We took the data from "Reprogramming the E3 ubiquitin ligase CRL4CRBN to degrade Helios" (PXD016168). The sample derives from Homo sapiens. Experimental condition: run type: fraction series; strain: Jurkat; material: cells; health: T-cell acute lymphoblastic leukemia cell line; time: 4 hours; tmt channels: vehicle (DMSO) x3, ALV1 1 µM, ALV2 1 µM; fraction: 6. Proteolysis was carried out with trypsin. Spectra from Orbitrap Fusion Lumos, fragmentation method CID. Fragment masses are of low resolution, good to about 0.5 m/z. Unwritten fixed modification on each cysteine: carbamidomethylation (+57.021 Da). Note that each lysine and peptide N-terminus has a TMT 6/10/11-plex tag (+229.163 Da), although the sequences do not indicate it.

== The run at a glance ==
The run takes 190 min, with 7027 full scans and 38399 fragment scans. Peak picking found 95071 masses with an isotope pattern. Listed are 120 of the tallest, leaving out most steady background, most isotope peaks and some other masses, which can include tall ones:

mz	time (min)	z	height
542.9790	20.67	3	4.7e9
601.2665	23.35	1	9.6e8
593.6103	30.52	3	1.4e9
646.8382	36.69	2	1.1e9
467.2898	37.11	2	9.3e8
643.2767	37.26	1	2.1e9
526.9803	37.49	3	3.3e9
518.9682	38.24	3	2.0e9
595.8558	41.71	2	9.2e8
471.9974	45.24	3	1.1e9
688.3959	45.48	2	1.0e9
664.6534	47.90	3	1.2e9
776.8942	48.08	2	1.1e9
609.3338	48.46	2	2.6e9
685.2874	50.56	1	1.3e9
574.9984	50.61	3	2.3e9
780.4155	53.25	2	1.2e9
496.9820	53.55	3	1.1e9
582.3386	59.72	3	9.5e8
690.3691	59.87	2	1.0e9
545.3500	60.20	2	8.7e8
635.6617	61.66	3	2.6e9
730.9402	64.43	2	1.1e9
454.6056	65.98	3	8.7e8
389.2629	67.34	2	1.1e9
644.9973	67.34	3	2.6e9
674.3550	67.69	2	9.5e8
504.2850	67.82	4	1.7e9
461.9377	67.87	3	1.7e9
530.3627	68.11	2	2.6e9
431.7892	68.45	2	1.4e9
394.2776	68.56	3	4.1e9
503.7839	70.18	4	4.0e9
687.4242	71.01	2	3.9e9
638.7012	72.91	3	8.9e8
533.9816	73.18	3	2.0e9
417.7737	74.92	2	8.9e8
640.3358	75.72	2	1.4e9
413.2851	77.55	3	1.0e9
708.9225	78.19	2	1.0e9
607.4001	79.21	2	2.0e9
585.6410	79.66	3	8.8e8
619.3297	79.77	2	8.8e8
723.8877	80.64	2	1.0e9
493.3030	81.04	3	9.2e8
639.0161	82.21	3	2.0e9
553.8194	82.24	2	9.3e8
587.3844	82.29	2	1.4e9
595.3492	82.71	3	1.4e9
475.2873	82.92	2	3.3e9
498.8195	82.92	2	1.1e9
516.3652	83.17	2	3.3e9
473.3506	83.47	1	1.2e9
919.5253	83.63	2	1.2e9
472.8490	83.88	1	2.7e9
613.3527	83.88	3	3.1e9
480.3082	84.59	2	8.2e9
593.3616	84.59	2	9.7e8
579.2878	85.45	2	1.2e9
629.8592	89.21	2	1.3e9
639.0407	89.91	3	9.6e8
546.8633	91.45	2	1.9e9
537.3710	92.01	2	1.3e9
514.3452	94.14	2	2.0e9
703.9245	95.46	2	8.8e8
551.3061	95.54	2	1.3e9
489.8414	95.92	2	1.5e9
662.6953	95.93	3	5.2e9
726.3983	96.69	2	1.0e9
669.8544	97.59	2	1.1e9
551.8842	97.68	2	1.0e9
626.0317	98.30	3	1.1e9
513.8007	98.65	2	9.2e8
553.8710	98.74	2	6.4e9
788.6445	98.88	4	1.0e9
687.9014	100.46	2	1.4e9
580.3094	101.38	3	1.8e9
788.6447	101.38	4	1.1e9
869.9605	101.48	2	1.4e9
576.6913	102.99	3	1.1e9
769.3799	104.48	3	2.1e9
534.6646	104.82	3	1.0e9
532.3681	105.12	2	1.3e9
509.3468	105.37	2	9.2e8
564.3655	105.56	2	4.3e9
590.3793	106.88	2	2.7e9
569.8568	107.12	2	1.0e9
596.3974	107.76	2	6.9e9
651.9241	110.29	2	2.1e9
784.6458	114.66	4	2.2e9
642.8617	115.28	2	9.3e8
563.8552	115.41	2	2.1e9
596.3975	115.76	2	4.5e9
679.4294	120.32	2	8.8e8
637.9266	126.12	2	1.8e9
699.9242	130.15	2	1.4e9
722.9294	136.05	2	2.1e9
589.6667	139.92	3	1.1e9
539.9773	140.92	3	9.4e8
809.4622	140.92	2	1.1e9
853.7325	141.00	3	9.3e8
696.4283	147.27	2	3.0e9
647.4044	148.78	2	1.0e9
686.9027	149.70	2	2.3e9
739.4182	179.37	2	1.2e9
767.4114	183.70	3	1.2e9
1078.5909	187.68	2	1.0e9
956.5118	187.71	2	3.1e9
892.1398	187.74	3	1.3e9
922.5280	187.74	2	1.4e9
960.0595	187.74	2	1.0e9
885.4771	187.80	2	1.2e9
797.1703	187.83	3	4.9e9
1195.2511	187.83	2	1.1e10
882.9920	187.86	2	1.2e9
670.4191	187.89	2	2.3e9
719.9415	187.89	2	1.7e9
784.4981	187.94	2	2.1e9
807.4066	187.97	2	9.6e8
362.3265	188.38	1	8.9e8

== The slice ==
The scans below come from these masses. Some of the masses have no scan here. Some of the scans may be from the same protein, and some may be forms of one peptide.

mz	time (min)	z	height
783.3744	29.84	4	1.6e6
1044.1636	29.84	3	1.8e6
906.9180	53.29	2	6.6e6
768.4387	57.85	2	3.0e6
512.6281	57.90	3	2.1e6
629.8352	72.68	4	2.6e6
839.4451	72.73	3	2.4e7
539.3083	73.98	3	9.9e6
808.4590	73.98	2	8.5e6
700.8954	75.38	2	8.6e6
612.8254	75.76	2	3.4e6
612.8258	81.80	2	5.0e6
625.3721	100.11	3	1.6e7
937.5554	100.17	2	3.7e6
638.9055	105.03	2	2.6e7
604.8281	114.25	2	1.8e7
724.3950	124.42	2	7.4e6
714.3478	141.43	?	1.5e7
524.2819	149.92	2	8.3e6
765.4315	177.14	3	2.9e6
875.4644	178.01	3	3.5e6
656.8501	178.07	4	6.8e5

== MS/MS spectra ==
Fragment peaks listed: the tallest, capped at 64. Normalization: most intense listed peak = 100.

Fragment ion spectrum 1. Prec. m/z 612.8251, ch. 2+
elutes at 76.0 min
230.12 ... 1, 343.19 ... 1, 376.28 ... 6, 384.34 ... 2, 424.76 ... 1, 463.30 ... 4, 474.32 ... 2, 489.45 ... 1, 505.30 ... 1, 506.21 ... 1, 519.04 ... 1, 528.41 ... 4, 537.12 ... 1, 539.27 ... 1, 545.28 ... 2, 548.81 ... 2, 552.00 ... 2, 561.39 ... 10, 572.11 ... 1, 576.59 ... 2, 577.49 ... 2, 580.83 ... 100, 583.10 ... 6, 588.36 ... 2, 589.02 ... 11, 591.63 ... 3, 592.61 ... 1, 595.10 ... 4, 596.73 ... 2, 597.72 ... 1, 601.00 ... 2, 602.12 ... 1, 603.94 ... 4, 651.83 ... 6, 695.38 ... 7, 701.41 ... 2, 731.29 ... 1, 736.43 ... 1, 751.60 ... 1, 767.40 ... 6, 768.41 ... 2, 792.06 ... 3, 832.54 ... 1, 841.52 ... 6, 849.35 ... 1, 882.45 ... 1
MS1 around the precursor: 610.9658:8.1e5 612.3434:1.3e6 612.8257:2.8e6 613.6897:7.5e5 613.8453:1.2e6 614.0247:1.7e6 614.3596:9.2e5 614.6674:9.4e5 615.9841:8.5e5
Match: LMAPFNM(+15.99)R (0.65) / something unlisted (0.35)
Marked peaks: {"583.10": "y4", "376.28": "y6(2+)", "545.28": "b3", "603.94": "precursor-H2O(2+)"}

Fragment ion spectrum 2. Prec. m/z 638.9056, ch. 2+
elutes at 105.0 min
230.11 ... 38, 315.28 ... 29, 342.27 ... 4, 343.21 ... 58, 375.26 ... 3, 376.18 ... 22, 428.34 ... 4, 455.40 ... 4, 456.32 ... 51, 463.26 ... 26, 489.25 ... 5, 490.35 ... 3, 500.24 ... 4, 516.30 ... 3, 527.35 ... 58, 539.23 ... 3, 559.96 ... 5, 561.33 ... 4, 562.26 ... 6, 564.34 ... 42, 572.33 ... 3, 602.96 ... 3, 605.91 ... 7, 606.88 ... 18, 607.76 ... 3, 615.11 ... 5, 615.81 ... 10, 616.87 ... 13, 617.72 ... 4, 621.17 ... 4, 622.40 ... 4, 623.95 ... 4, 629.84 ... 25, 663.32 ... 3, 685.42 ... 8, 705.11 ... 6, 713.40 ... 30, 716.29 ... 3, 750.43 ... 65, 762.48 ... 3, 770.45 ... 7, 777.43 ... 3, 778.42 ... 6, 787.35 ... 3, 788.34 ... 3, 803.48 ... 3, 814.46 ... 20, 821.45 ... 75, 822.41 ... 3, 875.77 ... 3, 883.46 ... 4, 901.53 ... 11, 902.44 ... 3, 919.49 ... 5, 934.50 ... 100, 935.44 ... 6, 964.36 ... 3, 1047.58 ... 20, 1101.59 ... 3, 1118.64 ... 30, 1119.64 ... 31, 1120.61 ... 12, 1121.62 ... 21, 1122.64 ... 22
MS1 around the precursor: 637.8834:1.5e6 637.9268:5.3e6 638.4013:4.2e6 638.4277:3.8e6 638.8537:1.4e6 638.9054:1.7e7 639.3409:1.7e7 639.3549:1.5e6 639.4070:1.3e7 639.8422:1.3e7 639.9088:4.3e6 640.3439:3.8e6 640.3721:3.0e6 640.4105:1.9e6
Match: IIAWTSK (0.99)
Marked peaks: {"376.18": "y1", "463.26": "y2", "564.34": "y3", "750.43": "y4", "821.45": "y5", "934.50": "y6", "343.21": "b1", "456.32": "b2", "527.35": "b3", "713.40": "b4", "814.46": "b5", "901.53": "b6", "803.48": "y5-H2O", "883.46": "b6-H2O", "315.28": "a1", "428.34": "a2", "685.42": "a4", "629.84": "precursor-H2O(2+)", "822.41": "y5 isotope", "902.44": "b6 isotope", "935.44": "y6 isotope"}

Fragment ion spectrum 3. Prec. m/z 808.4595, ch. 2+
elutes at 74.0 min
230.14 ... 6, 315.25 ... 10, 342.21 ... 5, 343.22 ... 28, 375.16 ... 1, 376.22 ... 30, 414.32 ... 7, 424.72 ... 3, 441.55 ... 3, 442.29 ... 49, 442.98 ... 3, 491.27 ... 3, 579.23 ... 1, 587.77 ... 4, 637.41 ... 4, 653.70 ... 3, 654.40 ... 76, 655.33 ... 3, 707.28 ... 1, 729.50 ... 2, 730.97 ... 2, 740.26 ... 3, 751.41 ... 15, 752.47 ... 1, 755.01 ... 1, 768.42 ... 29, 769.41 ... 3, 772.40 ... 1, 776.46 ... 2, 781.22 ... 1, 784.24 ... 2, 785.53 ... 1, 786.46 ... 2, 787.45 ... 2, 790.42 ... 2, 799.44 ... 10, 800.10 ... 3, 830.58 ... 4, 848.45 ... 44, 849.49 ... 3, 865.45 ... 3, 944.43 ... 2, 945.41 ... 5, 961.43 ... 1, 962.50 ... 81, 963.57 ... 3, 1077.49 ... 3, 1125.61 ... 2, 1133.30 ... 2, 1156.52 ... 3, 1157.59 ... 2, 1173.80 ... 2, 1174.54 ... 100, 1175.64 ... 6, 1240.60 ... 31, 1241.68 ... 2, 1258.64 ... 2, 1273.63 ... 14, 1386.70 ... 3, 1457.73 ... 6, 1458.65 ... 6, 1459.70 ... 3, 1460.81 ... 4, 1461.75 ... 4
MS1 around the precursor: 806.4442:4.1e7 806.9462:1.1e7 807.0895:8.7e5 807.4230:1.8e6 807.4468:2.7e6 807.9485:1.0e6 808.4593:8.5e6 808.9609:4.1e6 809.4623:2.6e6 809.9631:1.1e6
Match: IVPDNPPYDK (0.99)
Marked peaks: {"376.22": "y1", "491.27": "y2", "751.41": "y4", "848.45": "y5", "424.72": "y5(2+)", "962.50": "y6", "1077.49": "y7", "1174.54": "y8", "587.77": "y8(2+)", "1273.63": "y9", "343.22": "b1", "442.29": "b2", "768.42": "b5", "865.45": "b6", "1125.61": "b8", "1240.60": "b9", "830.58": "y5-H2O", "1156.52": "y8-H2O", "315.25": "a1", "414.32": "a2", "654.40": "b4 or y3", "799.44": "precursor-H2O(2+)", "752.47": "y4 isotope", "769.41": "b5 isotope", "849.49": "y5 isotope", "963.57": "y6 isotope", "1175.64": "y8 isotope", "1241.68": "b9 isotope"}

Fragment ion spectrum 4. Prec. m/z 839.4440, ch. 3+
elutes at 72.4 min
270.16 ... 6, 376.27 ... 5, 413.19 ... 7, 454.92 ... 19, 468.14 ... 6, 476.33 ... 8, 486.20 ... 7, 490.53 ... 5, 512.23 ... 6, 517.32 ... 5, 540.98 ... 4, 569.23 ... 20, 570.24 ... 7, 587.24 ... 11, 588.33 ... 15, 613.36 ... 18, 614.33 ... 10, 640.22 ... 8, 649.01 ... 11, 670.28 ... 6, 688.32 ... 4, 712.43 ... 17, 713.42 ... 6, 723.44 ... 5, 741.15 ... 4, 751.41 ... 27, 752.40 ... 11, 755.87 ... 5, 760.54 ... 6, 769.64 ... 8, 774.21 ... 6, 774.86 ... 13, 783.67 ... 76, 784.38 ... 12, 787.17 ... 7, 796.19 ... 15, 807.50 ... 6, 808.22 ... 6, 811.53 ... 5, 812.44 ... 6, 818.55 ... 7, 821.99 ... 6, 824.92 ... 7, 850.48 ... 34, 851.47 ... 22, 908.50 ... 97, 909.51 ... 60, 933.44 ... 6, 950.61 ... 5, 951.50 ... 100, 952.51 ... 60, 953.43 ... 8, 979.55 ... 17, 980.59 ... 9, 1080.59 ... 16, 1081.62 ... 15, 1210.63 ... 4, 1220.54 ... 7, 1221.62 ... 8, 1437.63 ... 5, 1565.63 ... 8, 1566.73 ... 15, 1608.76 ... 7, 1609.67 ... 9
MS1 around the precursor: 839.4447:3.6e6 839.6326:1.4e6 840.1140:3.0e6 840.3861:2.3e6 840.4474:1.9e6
Match: TSVAYVTPGDSETAPVVTVTHR (0.99)
Marked peaks: {"413.19": "y3", "512.23": "y4", "613.36": "y5", "712.43": "y6", "811.53": "y7", "908.50": "y8", "454.92": "y8(2+)", "979.55": "y9", "1080.59": "y10", "540.98": "y10(2+)", "649.01": "y12(2+)", "1565.63": "y15", "783.67": "y15(2+)", "517.32": "b3", "588.33": "b4", "751.41": "b5", "850.48": "b6", "951.50": "b7", "1220.54": "b10", "1608.76": "b14", "824.92": "y16-H2O(2+)", "933.44": "b7-H2O", "760.54": "b13-H2O(2+)", "774.86": "y15-NH3(2+) or y15-H2O(2+)", "713.42": "y6 isotope", "752.40": "b5 isotope", "851.47": "b6 isotope", "909.51": "y8 isotope", "980.59": "y9 isotope"}

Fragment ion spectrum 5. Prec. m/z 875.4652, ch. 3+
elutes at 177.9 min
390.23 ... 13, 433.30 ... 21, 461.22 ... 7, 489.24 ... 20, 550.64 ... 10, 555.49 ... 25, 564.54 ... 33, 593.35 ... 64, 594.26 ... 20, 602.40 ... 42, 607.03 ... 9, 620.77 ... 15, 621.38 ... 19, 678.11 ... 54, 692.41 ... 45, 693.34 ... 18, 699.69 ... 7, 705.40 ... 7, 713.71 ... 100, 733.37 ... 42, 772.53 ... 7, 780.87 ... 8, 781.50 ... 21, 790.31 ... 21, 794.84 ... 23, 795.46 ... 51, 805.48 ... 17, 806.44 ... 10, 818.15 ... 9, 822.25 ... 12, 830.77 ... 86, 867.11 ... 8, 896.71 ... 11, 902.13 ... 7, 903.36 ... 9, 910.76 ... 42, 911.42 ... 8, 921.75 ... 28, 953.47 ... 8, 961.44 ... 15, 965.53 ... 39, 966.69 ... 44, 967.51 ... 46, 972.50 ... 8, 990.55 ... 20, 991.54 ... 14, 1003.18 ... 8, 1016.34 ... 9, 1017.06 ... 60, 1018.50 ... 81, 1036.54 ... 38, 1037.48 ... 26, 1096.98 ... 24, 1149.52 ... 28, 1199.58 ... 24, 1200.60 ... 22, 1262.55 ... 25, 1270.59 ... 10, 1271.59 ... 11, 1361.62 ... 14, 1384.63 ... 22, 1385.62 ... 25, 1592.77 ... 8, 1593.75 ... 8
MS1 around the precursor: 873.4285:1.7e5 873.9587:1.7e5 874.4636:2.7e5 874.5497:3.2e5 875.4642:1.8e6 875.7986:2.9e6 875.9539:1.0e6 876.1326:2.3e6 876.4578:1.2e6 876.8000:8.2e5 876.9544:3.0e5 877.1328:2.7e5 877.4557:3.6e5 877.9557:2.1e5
Match: LCSISLSHINAYACLVCGK (0.99)
Marked peaks: {"433.30": "y2", "593.35": "y3", "692.41": "y4", "805.48": "y5", "965.53": "y6", "1036.54": "y7", "1199.58": "y8", "1270.59": "y9", "1384.63": "y10", "818.15": "y12(2+)", "961.44": "y15(2+)", "790.31": "b5", "990.55": "b7", "564.54": "b8(2+)", "620.77": "b9(2+)", "678.11": "b10(2+)", "713.71": "b11(2+)", "794.84": "b12(2+)", "830.77": "b13(2+)", "910.76": "b14(2+)", "1096.98": "b17(2+)", "772.53": "b5-H2O", "972.50": "b7-H2O", "1018.50": "y7-H2O or y16(2+)", "594.26": "y3 isotope", "693.34": "y4 isotope", "806.44": "y5 isotope", "991.54": "b7 isotope", "1037.48": "y7 isotope", "1200.60": "y8 isotope"}

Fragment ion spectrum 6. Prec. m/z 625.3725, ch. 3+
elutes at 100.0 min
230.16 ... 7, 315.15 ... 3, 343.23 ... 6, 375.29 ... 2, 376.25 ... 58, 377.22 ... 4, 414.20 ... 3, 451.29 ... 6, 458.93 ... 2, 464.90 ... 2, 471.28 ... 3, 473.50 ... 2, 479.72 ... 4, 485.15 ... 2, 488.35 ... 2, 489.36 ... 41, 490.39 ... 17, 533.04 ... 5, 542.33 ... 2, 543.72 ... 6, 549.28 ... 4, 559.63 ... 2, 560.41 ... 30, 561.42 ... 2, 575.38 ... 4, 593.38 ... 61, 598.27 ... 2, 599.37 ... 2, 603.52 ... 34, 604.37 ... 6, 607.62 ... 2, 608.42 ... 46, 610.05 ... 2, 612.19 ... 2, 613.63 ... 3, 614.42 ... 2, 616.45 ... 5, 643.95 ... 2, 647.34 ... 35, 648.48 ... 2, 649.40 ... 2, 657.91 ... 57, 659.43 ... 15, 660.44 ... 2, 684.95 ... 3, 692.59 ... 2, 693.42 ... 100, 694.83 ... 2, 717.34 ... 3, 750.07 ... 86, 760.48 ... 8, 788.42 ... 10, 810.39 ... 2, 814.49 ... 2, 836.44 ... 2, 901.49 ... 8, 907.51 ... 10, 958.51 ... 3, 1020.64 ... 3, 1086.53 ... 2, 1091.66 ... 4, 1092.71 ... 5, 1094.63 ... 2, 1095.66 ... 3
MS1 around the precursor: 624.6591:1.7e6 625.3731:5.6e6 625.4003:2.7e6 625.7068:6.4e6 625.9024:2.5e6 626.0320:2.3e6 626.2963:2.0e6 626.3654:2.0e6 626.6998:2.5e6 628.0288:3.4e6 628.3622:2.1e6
Match: TATDVALGQEVAIK (0.99)
Marked peaks: {"376.25": "y1", "489.36": "y2", "560.41": "y3", "659.43": "y4", "717.34": "b5", "901.49": "b7", "451.29": "b7(2+)", "958.51": "b8", "479.72": "b8(2+)", "1086.53": "b9", "608.42": "b10(2+)", "657.91": "b11(2+)", "693.42": "b12(2+)", "750.07": "b13(2+)", "542.33": "y3-H2O", "599.37": "b10-H2O(2+)", "788.42": "b6 or y5", "377.22": "y1 isotope", "490.39": "y2 isotope", "561.42": "y3 isotope", "660.44": "y4 isotope"}

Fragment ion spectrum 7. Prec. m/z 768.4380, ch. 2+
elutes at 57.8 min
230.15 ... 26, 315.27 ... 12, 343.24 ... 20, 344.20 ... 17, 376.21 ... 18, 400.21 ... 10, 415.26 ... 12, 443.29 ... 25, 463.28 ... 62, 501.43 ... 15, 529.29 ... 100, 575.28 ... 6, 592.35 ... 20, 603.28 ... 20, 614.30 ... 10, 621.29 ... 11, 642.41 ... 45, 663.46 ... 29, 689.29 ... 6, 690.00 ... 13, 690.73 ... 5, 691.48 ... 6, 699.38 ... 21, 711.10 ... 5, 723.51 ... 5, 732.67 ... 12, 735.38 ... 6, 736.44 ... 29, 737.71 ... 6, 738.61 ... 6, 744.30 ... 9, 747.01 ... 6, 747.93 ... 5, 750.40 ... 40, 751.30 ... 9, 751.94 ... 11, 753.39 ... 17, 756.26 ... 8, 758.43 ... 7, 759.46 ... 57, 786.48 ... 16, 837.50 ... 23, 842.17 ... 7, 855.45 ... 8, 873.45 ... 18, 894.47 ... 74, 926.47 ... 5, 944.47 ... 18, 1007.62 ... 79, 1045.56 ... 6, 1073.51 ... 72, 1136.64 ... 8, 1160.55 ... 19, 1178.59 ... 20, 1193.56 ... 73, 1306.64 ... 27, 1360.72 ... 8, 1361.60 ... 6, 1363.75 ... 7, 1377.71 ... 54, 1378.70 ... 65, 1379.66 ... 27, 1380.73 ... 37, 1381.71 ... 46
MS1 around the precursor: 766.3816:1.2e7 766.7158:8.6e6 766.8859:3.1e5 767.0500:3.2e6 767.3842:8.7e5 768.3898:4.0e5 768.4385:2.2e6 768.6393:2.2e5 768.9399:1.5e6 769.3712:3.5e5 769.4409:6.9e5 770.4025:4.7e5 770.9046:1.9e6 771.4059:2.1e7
Match: LGELGSSAESK (0.99)
Marked peaks: {"376.21": "y1", "463.28": "y2", "592.35": "y3", "663.46": "y4", "750.40": "y5", "837.50": "y6", "894.47": "y7", "1007.62": "y8", "1136.64": "y9", "1193.56": "y10", "343.24": "b1", "400.21": "b2", "529.29": "b3", "642.41": "b4", "699.38": "b5", "786.48": "b6", "873.45": "b7", "944.47": "b8", "1073.51": "b9", "1160.55": "b10", "575.28": "y3-NH3", "855.45": "b7-H2O", "926.47": "b8-H2O", "315.27": "a1", "501.43": "a3", "614.30": "a4", "758.43": "a6", "1045.56": "a9", "759.46": "precursor-H2O(2+)", "751.30": "y5 isotope"}

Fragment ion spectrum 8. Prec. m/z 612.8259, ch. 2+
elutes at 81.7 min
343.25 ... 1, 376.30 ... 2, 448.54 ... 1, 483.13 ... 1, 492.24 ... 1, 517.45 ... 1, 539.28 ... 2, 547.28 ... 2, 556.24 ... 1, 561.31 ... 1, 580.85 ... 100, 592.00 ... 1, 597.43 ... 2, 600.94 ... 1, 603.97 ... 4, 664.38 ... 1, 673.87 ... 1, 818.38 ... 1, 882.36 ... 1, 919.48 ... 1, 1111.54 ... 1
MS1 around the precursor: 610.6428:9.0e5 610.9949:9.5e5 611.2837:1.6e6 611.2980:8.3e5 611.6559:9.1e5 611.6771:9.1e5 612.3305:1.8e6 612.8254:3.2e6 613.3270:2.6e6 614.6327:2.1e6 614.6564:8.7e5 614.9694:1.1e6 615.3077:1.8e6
Match: LM(+15.99)APFNMR (0.90)
Marked peaks: {"919.48": "b6", "603.97": "precursor-H2O(2+)"}

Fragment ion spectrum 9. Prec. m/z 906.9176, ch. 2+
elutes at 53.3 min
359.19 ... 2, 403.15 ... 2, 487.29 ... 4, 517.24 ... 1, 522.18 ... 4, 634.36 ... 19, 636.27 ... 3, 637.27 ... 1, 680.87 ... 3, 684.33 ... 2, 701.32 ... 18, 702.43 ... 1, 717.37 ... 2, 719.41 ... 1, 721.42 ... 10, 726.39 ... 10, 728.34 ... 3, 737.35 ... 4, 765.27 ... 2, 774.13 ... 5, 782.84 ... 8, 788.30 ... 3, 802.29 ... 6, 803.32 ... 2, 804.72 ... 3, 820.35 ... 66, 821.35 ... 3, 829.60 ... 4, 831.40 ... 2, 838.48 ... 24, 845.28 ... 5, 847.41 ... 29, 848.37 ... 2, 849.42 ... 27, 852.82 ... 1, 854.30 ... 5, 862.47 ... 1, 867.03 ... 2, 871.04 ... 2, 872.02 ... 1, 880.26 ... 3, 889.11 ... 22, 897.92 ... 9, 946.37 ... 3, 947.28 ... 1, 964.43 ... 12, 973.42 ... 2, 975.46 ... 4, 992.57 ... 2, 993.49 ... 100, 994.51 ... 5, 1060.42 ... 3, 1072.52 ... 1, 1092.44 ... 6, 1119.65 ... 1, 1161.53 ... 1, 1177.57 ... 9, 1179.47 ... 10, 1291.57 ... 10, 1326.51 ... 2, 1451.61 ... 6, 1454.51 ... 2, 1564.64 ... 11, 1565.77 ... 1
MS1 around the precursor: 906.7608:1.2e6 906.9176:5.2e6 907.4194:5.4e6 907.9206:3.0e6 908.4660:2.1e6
Match: EQFSQGSPSNCLET (0.99)
Marked peaks: {"522.18": "y4", "636.27": "y5", "820.35": "y7", "964.43": "y9", "1092.44": "y10", "1179.47": "y11", "359.19": "b1", "487.29": "b2", "634.36": "b3", "721.42": "b4", "849.42": "b5", "993.49": "b7", "1177.57": "b9", "1291.57": "b10", "1451.61": "b11", "1564.64": "b12", "802.29": "y7-H2O", "946.37": "y9-H2O", "1161.53": "y11-H2O", "831.40": "b5-H2O", "975.46": "b7-H2O", "1072.52": "b8-H2O", "897.92": "precursor-H2O(2+)", "637.27": "y5 isotope", "994.51": "b7 isotope", "1565.77": "b12 isotope"}

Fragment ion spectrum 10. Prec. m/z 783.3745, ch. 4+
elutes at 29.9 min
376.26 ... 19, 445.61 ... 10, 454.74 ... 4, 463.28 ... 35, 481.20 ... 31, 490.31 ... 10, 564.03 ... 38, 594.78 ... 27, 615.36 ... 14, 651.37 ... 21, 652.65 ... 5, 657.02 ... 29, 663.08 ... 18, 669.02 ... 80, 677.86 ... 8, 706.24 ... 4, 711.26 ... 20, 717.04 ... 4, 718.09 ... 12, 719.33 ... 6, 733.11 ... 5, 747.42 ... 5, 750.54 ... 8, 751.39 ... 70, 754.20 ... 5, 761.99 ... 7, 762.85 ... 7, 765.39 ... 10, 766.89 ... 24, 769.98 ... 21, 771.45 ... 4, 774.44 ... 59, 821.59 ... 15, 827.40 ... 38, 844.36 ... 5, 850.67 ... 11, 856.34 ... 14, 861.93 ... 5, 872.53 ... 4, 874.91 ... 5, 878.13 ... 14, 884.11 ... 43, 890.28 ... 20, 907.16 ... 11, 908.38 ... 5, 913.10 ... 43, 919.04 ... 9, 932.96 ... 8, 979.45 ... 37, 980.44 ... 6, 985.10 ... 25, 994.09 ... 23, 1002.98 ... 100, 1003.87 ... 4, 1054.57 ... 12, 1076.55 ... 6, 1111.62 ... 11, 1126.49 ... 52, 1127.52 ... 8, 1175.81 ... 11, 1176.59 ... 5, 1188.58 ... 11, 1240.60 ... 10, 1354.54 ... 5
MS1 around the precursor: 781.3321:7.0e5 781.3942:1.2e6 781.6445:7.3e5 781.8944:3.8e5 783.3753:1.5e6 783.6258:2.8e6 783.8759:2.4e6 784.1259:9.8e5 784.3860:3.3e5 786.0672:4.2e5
Match: QENYGSAFPQGGENRNENEESTSK (0.99)
Marked peaks: {"376.26": "y1", "463.28": "y2", "651.37": "y4", "861.93": "y13(2+)", "1002.98": "y16(2+)", "669.02": "y16(3+)", "1076.55": "y17(2+)", "718.09": "y17(3+)", "979.45": "b7", "490.31": "b7(2+)", "1126.49": "b8", "932.96": "b15(2+)", "1054.57": "b17(2+)", "1111.62": "b18(2+)", "1240.60": "b20(2+)", "994.09": "y16-H2O(2+)", "747.42": "b4-NH3", "890.28": "y14(2+) or b6-H2O", "1175.81": "b19(2+) or y20-NH3(2+)", "980.44": "b7 isotope", "1127.52": "b8 isotope"}

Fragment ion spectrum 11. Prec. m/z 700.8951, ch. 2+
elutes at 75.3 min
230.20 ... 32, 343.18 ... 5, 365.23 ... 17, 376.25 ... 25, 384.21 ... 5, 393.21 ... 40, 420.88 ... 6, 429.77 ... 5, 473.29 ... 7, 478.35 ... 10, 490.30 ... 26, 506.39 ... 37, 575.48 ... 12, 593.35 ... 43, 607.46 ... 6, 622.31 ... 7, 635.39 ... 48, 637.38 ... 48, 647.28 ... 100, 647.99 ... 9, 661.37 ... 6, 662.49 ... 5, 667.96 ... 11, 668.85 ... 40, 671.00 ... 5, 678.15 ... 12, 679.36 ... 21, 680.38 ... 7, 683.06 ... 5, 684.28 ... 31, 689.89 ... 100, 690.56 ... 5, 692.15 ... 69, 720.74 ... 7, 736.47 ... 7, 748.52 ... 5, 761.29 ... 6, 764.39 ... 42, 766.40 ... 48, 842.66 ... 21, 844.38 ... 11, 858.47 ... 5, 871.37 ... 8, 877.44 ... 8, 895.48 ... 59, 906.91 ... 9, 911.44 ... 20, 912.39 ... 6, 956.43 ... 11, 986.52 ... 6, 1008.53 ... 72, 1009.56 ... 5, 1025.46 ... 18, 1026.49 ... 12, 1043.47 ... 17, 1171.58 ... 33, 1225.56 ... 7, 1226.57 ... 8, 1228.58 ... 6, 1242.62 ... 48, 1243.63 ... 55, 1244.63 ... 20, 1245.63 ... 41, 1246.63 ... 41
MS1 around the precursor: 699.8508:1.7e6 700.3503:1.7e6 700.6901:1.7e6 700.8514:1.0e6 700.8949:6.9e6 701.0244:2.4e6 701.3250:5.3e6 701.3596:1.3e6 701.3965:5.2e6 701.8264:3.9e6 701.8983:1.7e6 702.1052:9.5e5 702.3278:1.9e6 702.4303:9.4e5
Match: YIEEFNK (0.99)
Marked peaks: {"376.25": "y1", "490.30": "y2", "637.38": "y3", "766.40": "y4", "895.48": "y5", "1008.53": "y6", "393.21": "b1", "506.39": "b2", "635.39": "b3", "764.39": "b4", "911.44": "b5", "1025.46": "b6", "473.29": "y2-NH3", "748.52": "y4-H2O", "877.44": "y5-H2O", "365.23": "a1", "478.35": "a2", "607.46": "a3", "736.47": "a4", "692.15": "precursor-H2O(2+)", "912.39": "b5 isotope", "1009.56": "y6 isotope", "1026.49": "b6 isotope"}

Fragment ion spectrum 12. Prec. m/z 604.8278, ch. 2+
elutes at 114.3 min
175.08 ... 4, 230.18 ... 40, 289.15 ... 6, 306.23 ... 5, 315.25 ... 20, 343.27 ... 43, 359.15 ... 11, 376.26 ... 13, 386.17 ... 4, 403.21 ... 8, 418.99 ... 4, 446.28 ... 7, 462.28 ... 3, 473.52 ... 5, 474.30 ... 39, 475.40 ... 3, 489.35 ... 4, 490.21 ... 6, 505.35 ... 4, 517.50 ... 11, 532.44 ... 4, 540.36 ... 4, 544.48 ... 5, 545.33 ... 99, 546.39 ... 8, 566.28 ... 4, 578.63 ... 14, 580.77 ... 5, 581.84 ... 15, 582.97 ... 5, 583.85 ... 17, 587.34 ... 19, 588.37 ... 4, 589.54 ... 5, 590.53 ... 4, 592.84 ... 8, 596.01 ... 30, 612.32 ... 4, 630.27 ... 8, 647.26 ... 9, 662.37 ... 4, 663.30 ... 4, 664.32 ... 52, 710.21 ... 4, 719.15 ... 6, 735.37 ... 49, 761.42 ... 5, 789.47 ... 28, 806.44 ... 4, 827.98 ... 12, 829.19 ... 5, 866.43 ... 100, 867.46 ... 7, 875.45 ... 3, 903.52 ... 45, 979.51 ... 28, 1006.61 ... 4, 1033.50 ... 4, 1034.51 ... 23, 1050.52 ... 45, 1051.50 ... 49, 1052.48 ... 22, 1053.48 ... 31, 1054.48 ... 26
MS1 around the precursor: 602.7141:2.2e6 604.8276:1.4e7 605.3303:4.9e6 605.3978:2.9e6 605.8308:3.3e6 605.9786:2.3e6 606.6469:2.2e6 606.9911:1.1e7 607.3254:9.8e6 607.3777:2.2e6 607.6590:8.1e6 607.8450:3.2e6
Match: LMAPFNMR (0.99)
Marked peaks: {"175.08": "y1", "306.23": "y2", "664.32": "y5", "735.37": "y6", "866.43": "y7", "343.27": "b1", "474.30": "b2", "545.33": "b3", "789.47": "b5", "903.52": "b6", "1034.51": "b7", "289.15": "y2-NH3", "403.21": "y3-NH3", "647.26": "y5-NH3", "315.25": "a1", "446.28": "a2", "761.42": "a5", "596.01": "precursor-H2O(2+)", "475.40": "b2 isotope", "546.39": "b3 isotope", "867.46": "y7 isotope"}

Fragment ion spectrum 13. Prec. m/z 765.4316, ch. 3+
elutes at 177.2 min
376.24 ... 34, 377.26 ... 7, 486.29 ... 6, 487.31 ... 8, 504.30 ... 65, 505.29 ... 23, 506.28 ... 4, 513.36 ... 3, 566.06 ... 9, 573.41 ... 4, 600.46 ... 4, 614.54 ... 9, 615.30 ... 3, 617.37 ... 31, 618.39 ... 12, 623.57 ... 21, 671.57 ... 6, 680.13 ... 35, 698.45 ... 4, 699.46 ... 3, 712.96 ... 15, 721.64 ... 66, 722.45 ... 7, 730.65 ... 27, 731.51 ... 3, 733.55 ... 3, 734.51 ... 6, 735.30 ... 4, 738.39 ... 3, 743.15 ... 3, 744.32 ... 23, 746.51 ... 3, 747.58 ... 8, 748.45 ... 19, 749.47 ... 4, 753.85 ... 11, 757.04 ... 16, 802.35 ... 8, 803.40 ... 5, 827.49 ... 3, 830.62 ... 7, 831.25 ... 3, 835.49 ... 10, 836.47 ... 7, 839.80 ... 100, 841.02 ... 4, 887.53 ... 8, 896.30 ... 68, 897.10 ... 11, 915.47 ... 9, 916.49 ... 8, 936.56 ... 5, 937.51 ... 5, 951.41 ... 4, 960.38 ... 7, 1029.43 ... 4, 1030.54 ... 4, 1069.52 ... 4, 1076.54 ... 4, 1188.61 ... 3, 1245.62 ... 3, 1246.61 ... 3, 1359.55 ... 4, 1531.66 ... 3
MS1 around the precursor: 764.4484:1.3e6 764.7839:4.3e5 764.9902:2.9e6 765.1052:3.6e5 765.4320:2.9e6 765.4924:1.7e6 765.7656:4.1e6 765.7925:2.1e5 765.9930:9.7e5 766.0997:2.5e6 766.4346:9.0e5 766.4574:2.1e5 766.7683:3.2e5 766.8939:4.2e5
Match: SQQTQLNTDLTAFLQK (0.99)
Marked peaks: {"376.24": "y1", "504.30": "y2", "617.37": "y3", "835.49": "y5", "936.56": "y6", "573.41": "b3", "802.35": "b5", "915.47": "b6", "1029.43": "b7", "566.06": "b8(2+)", "1245.62": "b9", "623.57": "b9(2+)", "680.13": "b10(2+)", "730.65": "b11(2+)", "839.80": "b13(2+)", "896.30": "b14(2+)", "486.29": "y2-H2O", "487.31": "y2-NH3", "746.51": "y4-H2O", "614.54": "b9-H2O(2+)", "721.64": "b11-H2O(2+)", "757.04": "b12-H2O(2+)", "377.26": "y1 isotope", "505.29": "y2 isotope", "618.39": "y3 isotope", "803.40": "b5 isotope", "836.47": "y5 isotope", "1246.61": "b9 isotope"}

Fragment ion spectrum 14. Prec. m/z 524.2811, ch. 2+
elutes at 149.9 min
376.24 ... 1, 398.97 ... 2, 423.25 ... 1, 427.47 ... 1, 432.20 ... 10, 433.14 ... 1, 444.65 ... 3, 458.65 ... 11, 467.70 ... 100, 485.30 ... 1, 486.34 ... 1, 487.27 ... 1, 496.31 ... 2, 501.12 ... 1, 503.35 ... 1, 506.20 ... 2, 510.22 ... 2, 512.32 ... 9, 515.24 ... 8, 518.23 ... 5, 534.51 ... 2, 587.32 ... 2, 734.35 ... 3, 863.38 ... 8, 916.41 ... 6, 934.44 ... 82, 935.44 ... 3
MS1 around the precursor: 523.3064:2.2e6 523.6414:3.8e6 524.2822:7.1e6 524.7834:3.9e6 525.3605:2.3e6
Match: unassigned

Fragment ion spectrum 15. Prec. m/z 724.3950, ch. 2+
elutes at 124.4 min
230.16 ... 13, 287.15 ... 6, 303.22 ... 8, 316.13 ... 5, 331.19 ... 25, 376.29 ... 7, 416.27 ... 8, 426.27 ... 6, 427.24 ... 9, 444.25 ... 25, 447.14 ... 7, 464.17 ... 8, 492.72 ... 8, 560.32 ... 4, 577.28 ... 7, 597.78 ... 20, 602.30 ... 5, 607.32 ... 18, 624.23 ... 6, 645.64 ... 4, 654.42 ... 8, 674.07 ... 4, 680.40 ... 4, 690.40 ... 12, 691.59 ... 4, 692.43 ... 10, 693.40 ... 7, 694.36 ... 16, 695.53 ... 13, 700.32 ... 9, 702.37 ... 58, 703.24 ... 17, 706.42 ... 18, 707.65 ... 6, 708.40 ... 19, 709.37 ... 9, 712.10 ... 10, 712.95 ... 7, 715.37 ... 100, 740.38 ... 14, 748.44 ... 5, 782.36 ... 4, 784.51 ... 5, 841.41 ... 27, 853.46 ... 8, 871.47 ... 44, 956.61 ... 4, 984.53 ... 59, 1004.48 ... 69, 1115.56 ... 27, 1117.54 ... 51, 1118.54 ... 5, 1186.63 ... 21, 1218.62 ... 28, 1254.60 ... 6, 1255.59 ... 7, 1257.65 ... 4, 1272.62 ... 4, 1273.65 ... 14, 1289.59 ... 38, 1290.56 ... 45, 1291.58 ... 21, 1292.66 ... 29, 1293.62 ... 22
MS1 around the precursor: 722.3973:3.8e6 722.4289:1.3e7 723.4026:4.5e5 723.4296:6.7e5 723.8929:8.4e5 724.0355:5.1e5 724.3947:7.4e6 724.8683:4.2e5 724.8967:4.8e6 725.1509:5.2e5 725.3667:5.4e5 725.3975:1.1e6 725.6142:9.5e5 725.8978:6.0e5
Match: TIYTYIMASR (0.99)
Marked peaks: {"464.17": "y4", "577.28": "y5", "740.38": "y6", "841.41": "y7", "1004.48": "y8", "1117.54": "y9", "331.19": "b1", "444.25": "b2", "607.32": "b3", "708.40": "b4", "871.47": "b5", "984.53": "b6", "1115.56": "b7", "1186.63": "b8", "1273.65": "b9", "316.13": "y3-NH3", "447.14": "y4-NH3", "560.32": "y5-NH3", "426.27": "b2-H2O", "427.24": "b2-NH3", "690.40": "b4-H2O", "853.46": "b5-H2O", "1255.59": "b9-H2O", "303.22": "a1", "416.27": "a2", "680.40": "a4", "956.61": "a6", "715.37": "precursor-H2O(2+)", "691.59": "b4-H2O isotope", "709.37": "b4 isotope", "1118.54": "y9 isotope"}

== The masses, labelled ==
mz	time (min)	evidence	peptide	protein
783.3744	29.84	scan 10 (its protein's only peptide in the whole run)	QENYGSAFPQGGENRNENEESTSK	ZKSCAN1 (rests on one peptide)
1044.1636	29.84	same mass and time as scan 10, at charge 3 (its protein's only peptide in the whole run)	QENYGSAFPQGGENRNENEESTSK	ZKSCAN1 (rests on one peptide)
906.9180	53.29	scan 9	EQFSQGSPSNCLET	TIGAR
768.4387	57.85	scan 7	LGELGSSAESK	MTCL1
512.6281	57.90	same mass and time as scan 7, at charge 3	LGELGSSAESK	MTCL1
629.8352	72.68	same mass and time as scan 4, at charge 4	TSVAYVTPGDSETAPVVTVTHR	CD84
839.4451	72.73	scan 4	TSVAYVTPGDSETAPVVTVTHR	CD84
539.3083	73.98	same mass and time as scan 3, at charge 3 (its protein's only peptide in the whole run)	IVPDNPPYDK	UBE2L3 (rests on one peptide)
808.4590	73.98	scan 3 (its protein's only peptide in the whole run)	IVPDNPPYDK	UBE2L3 (rests on one peptide)
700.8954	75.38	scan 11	YIEEFNK	MTCL1
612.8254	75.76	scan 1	LMAPFNM(+15.99)R (uncertain)	YJU2, if the peptide is right
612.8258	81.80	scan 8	LM(+15.99)APFNMR	YJU2
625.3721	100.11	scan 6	TATDVALGQEVAIK	PAK2
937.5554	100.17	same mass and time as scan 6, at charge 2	TATDVALGQEVAIK	PAK2
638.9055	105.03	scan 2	IIAWTSK	CD84
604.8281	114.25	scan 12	LMAPFNMR	YJU2
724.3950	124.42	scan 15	TIYTYIMASR	CD84
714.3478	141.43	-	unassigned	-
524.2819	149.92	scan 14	unassigned	-
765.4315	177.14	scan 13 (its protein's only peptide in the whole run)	SQQTQLNTDLTAFLQK	RWDD2B (rests on one peptide)
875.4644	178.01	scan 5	LCSISLSHINAYACLVCGK	USP39
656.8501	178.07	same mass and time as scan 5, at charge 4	LCSISLSHINAYACLVCGK	USP39

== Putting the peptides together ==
- Scans 2, 4 and 15: 3 peptides of SLAM family member 5 (CD84, Q9UIB8). These scans cover residues 51-79 and 277-286 of its 345 residues.
- Scans 7 and 11: 2 peptides of Microtubule cross-linking factor 1 (MTCL1, Q9Y4B5). These scans cover residues 1196-1206 and 1427-1433 of its 1905 residues.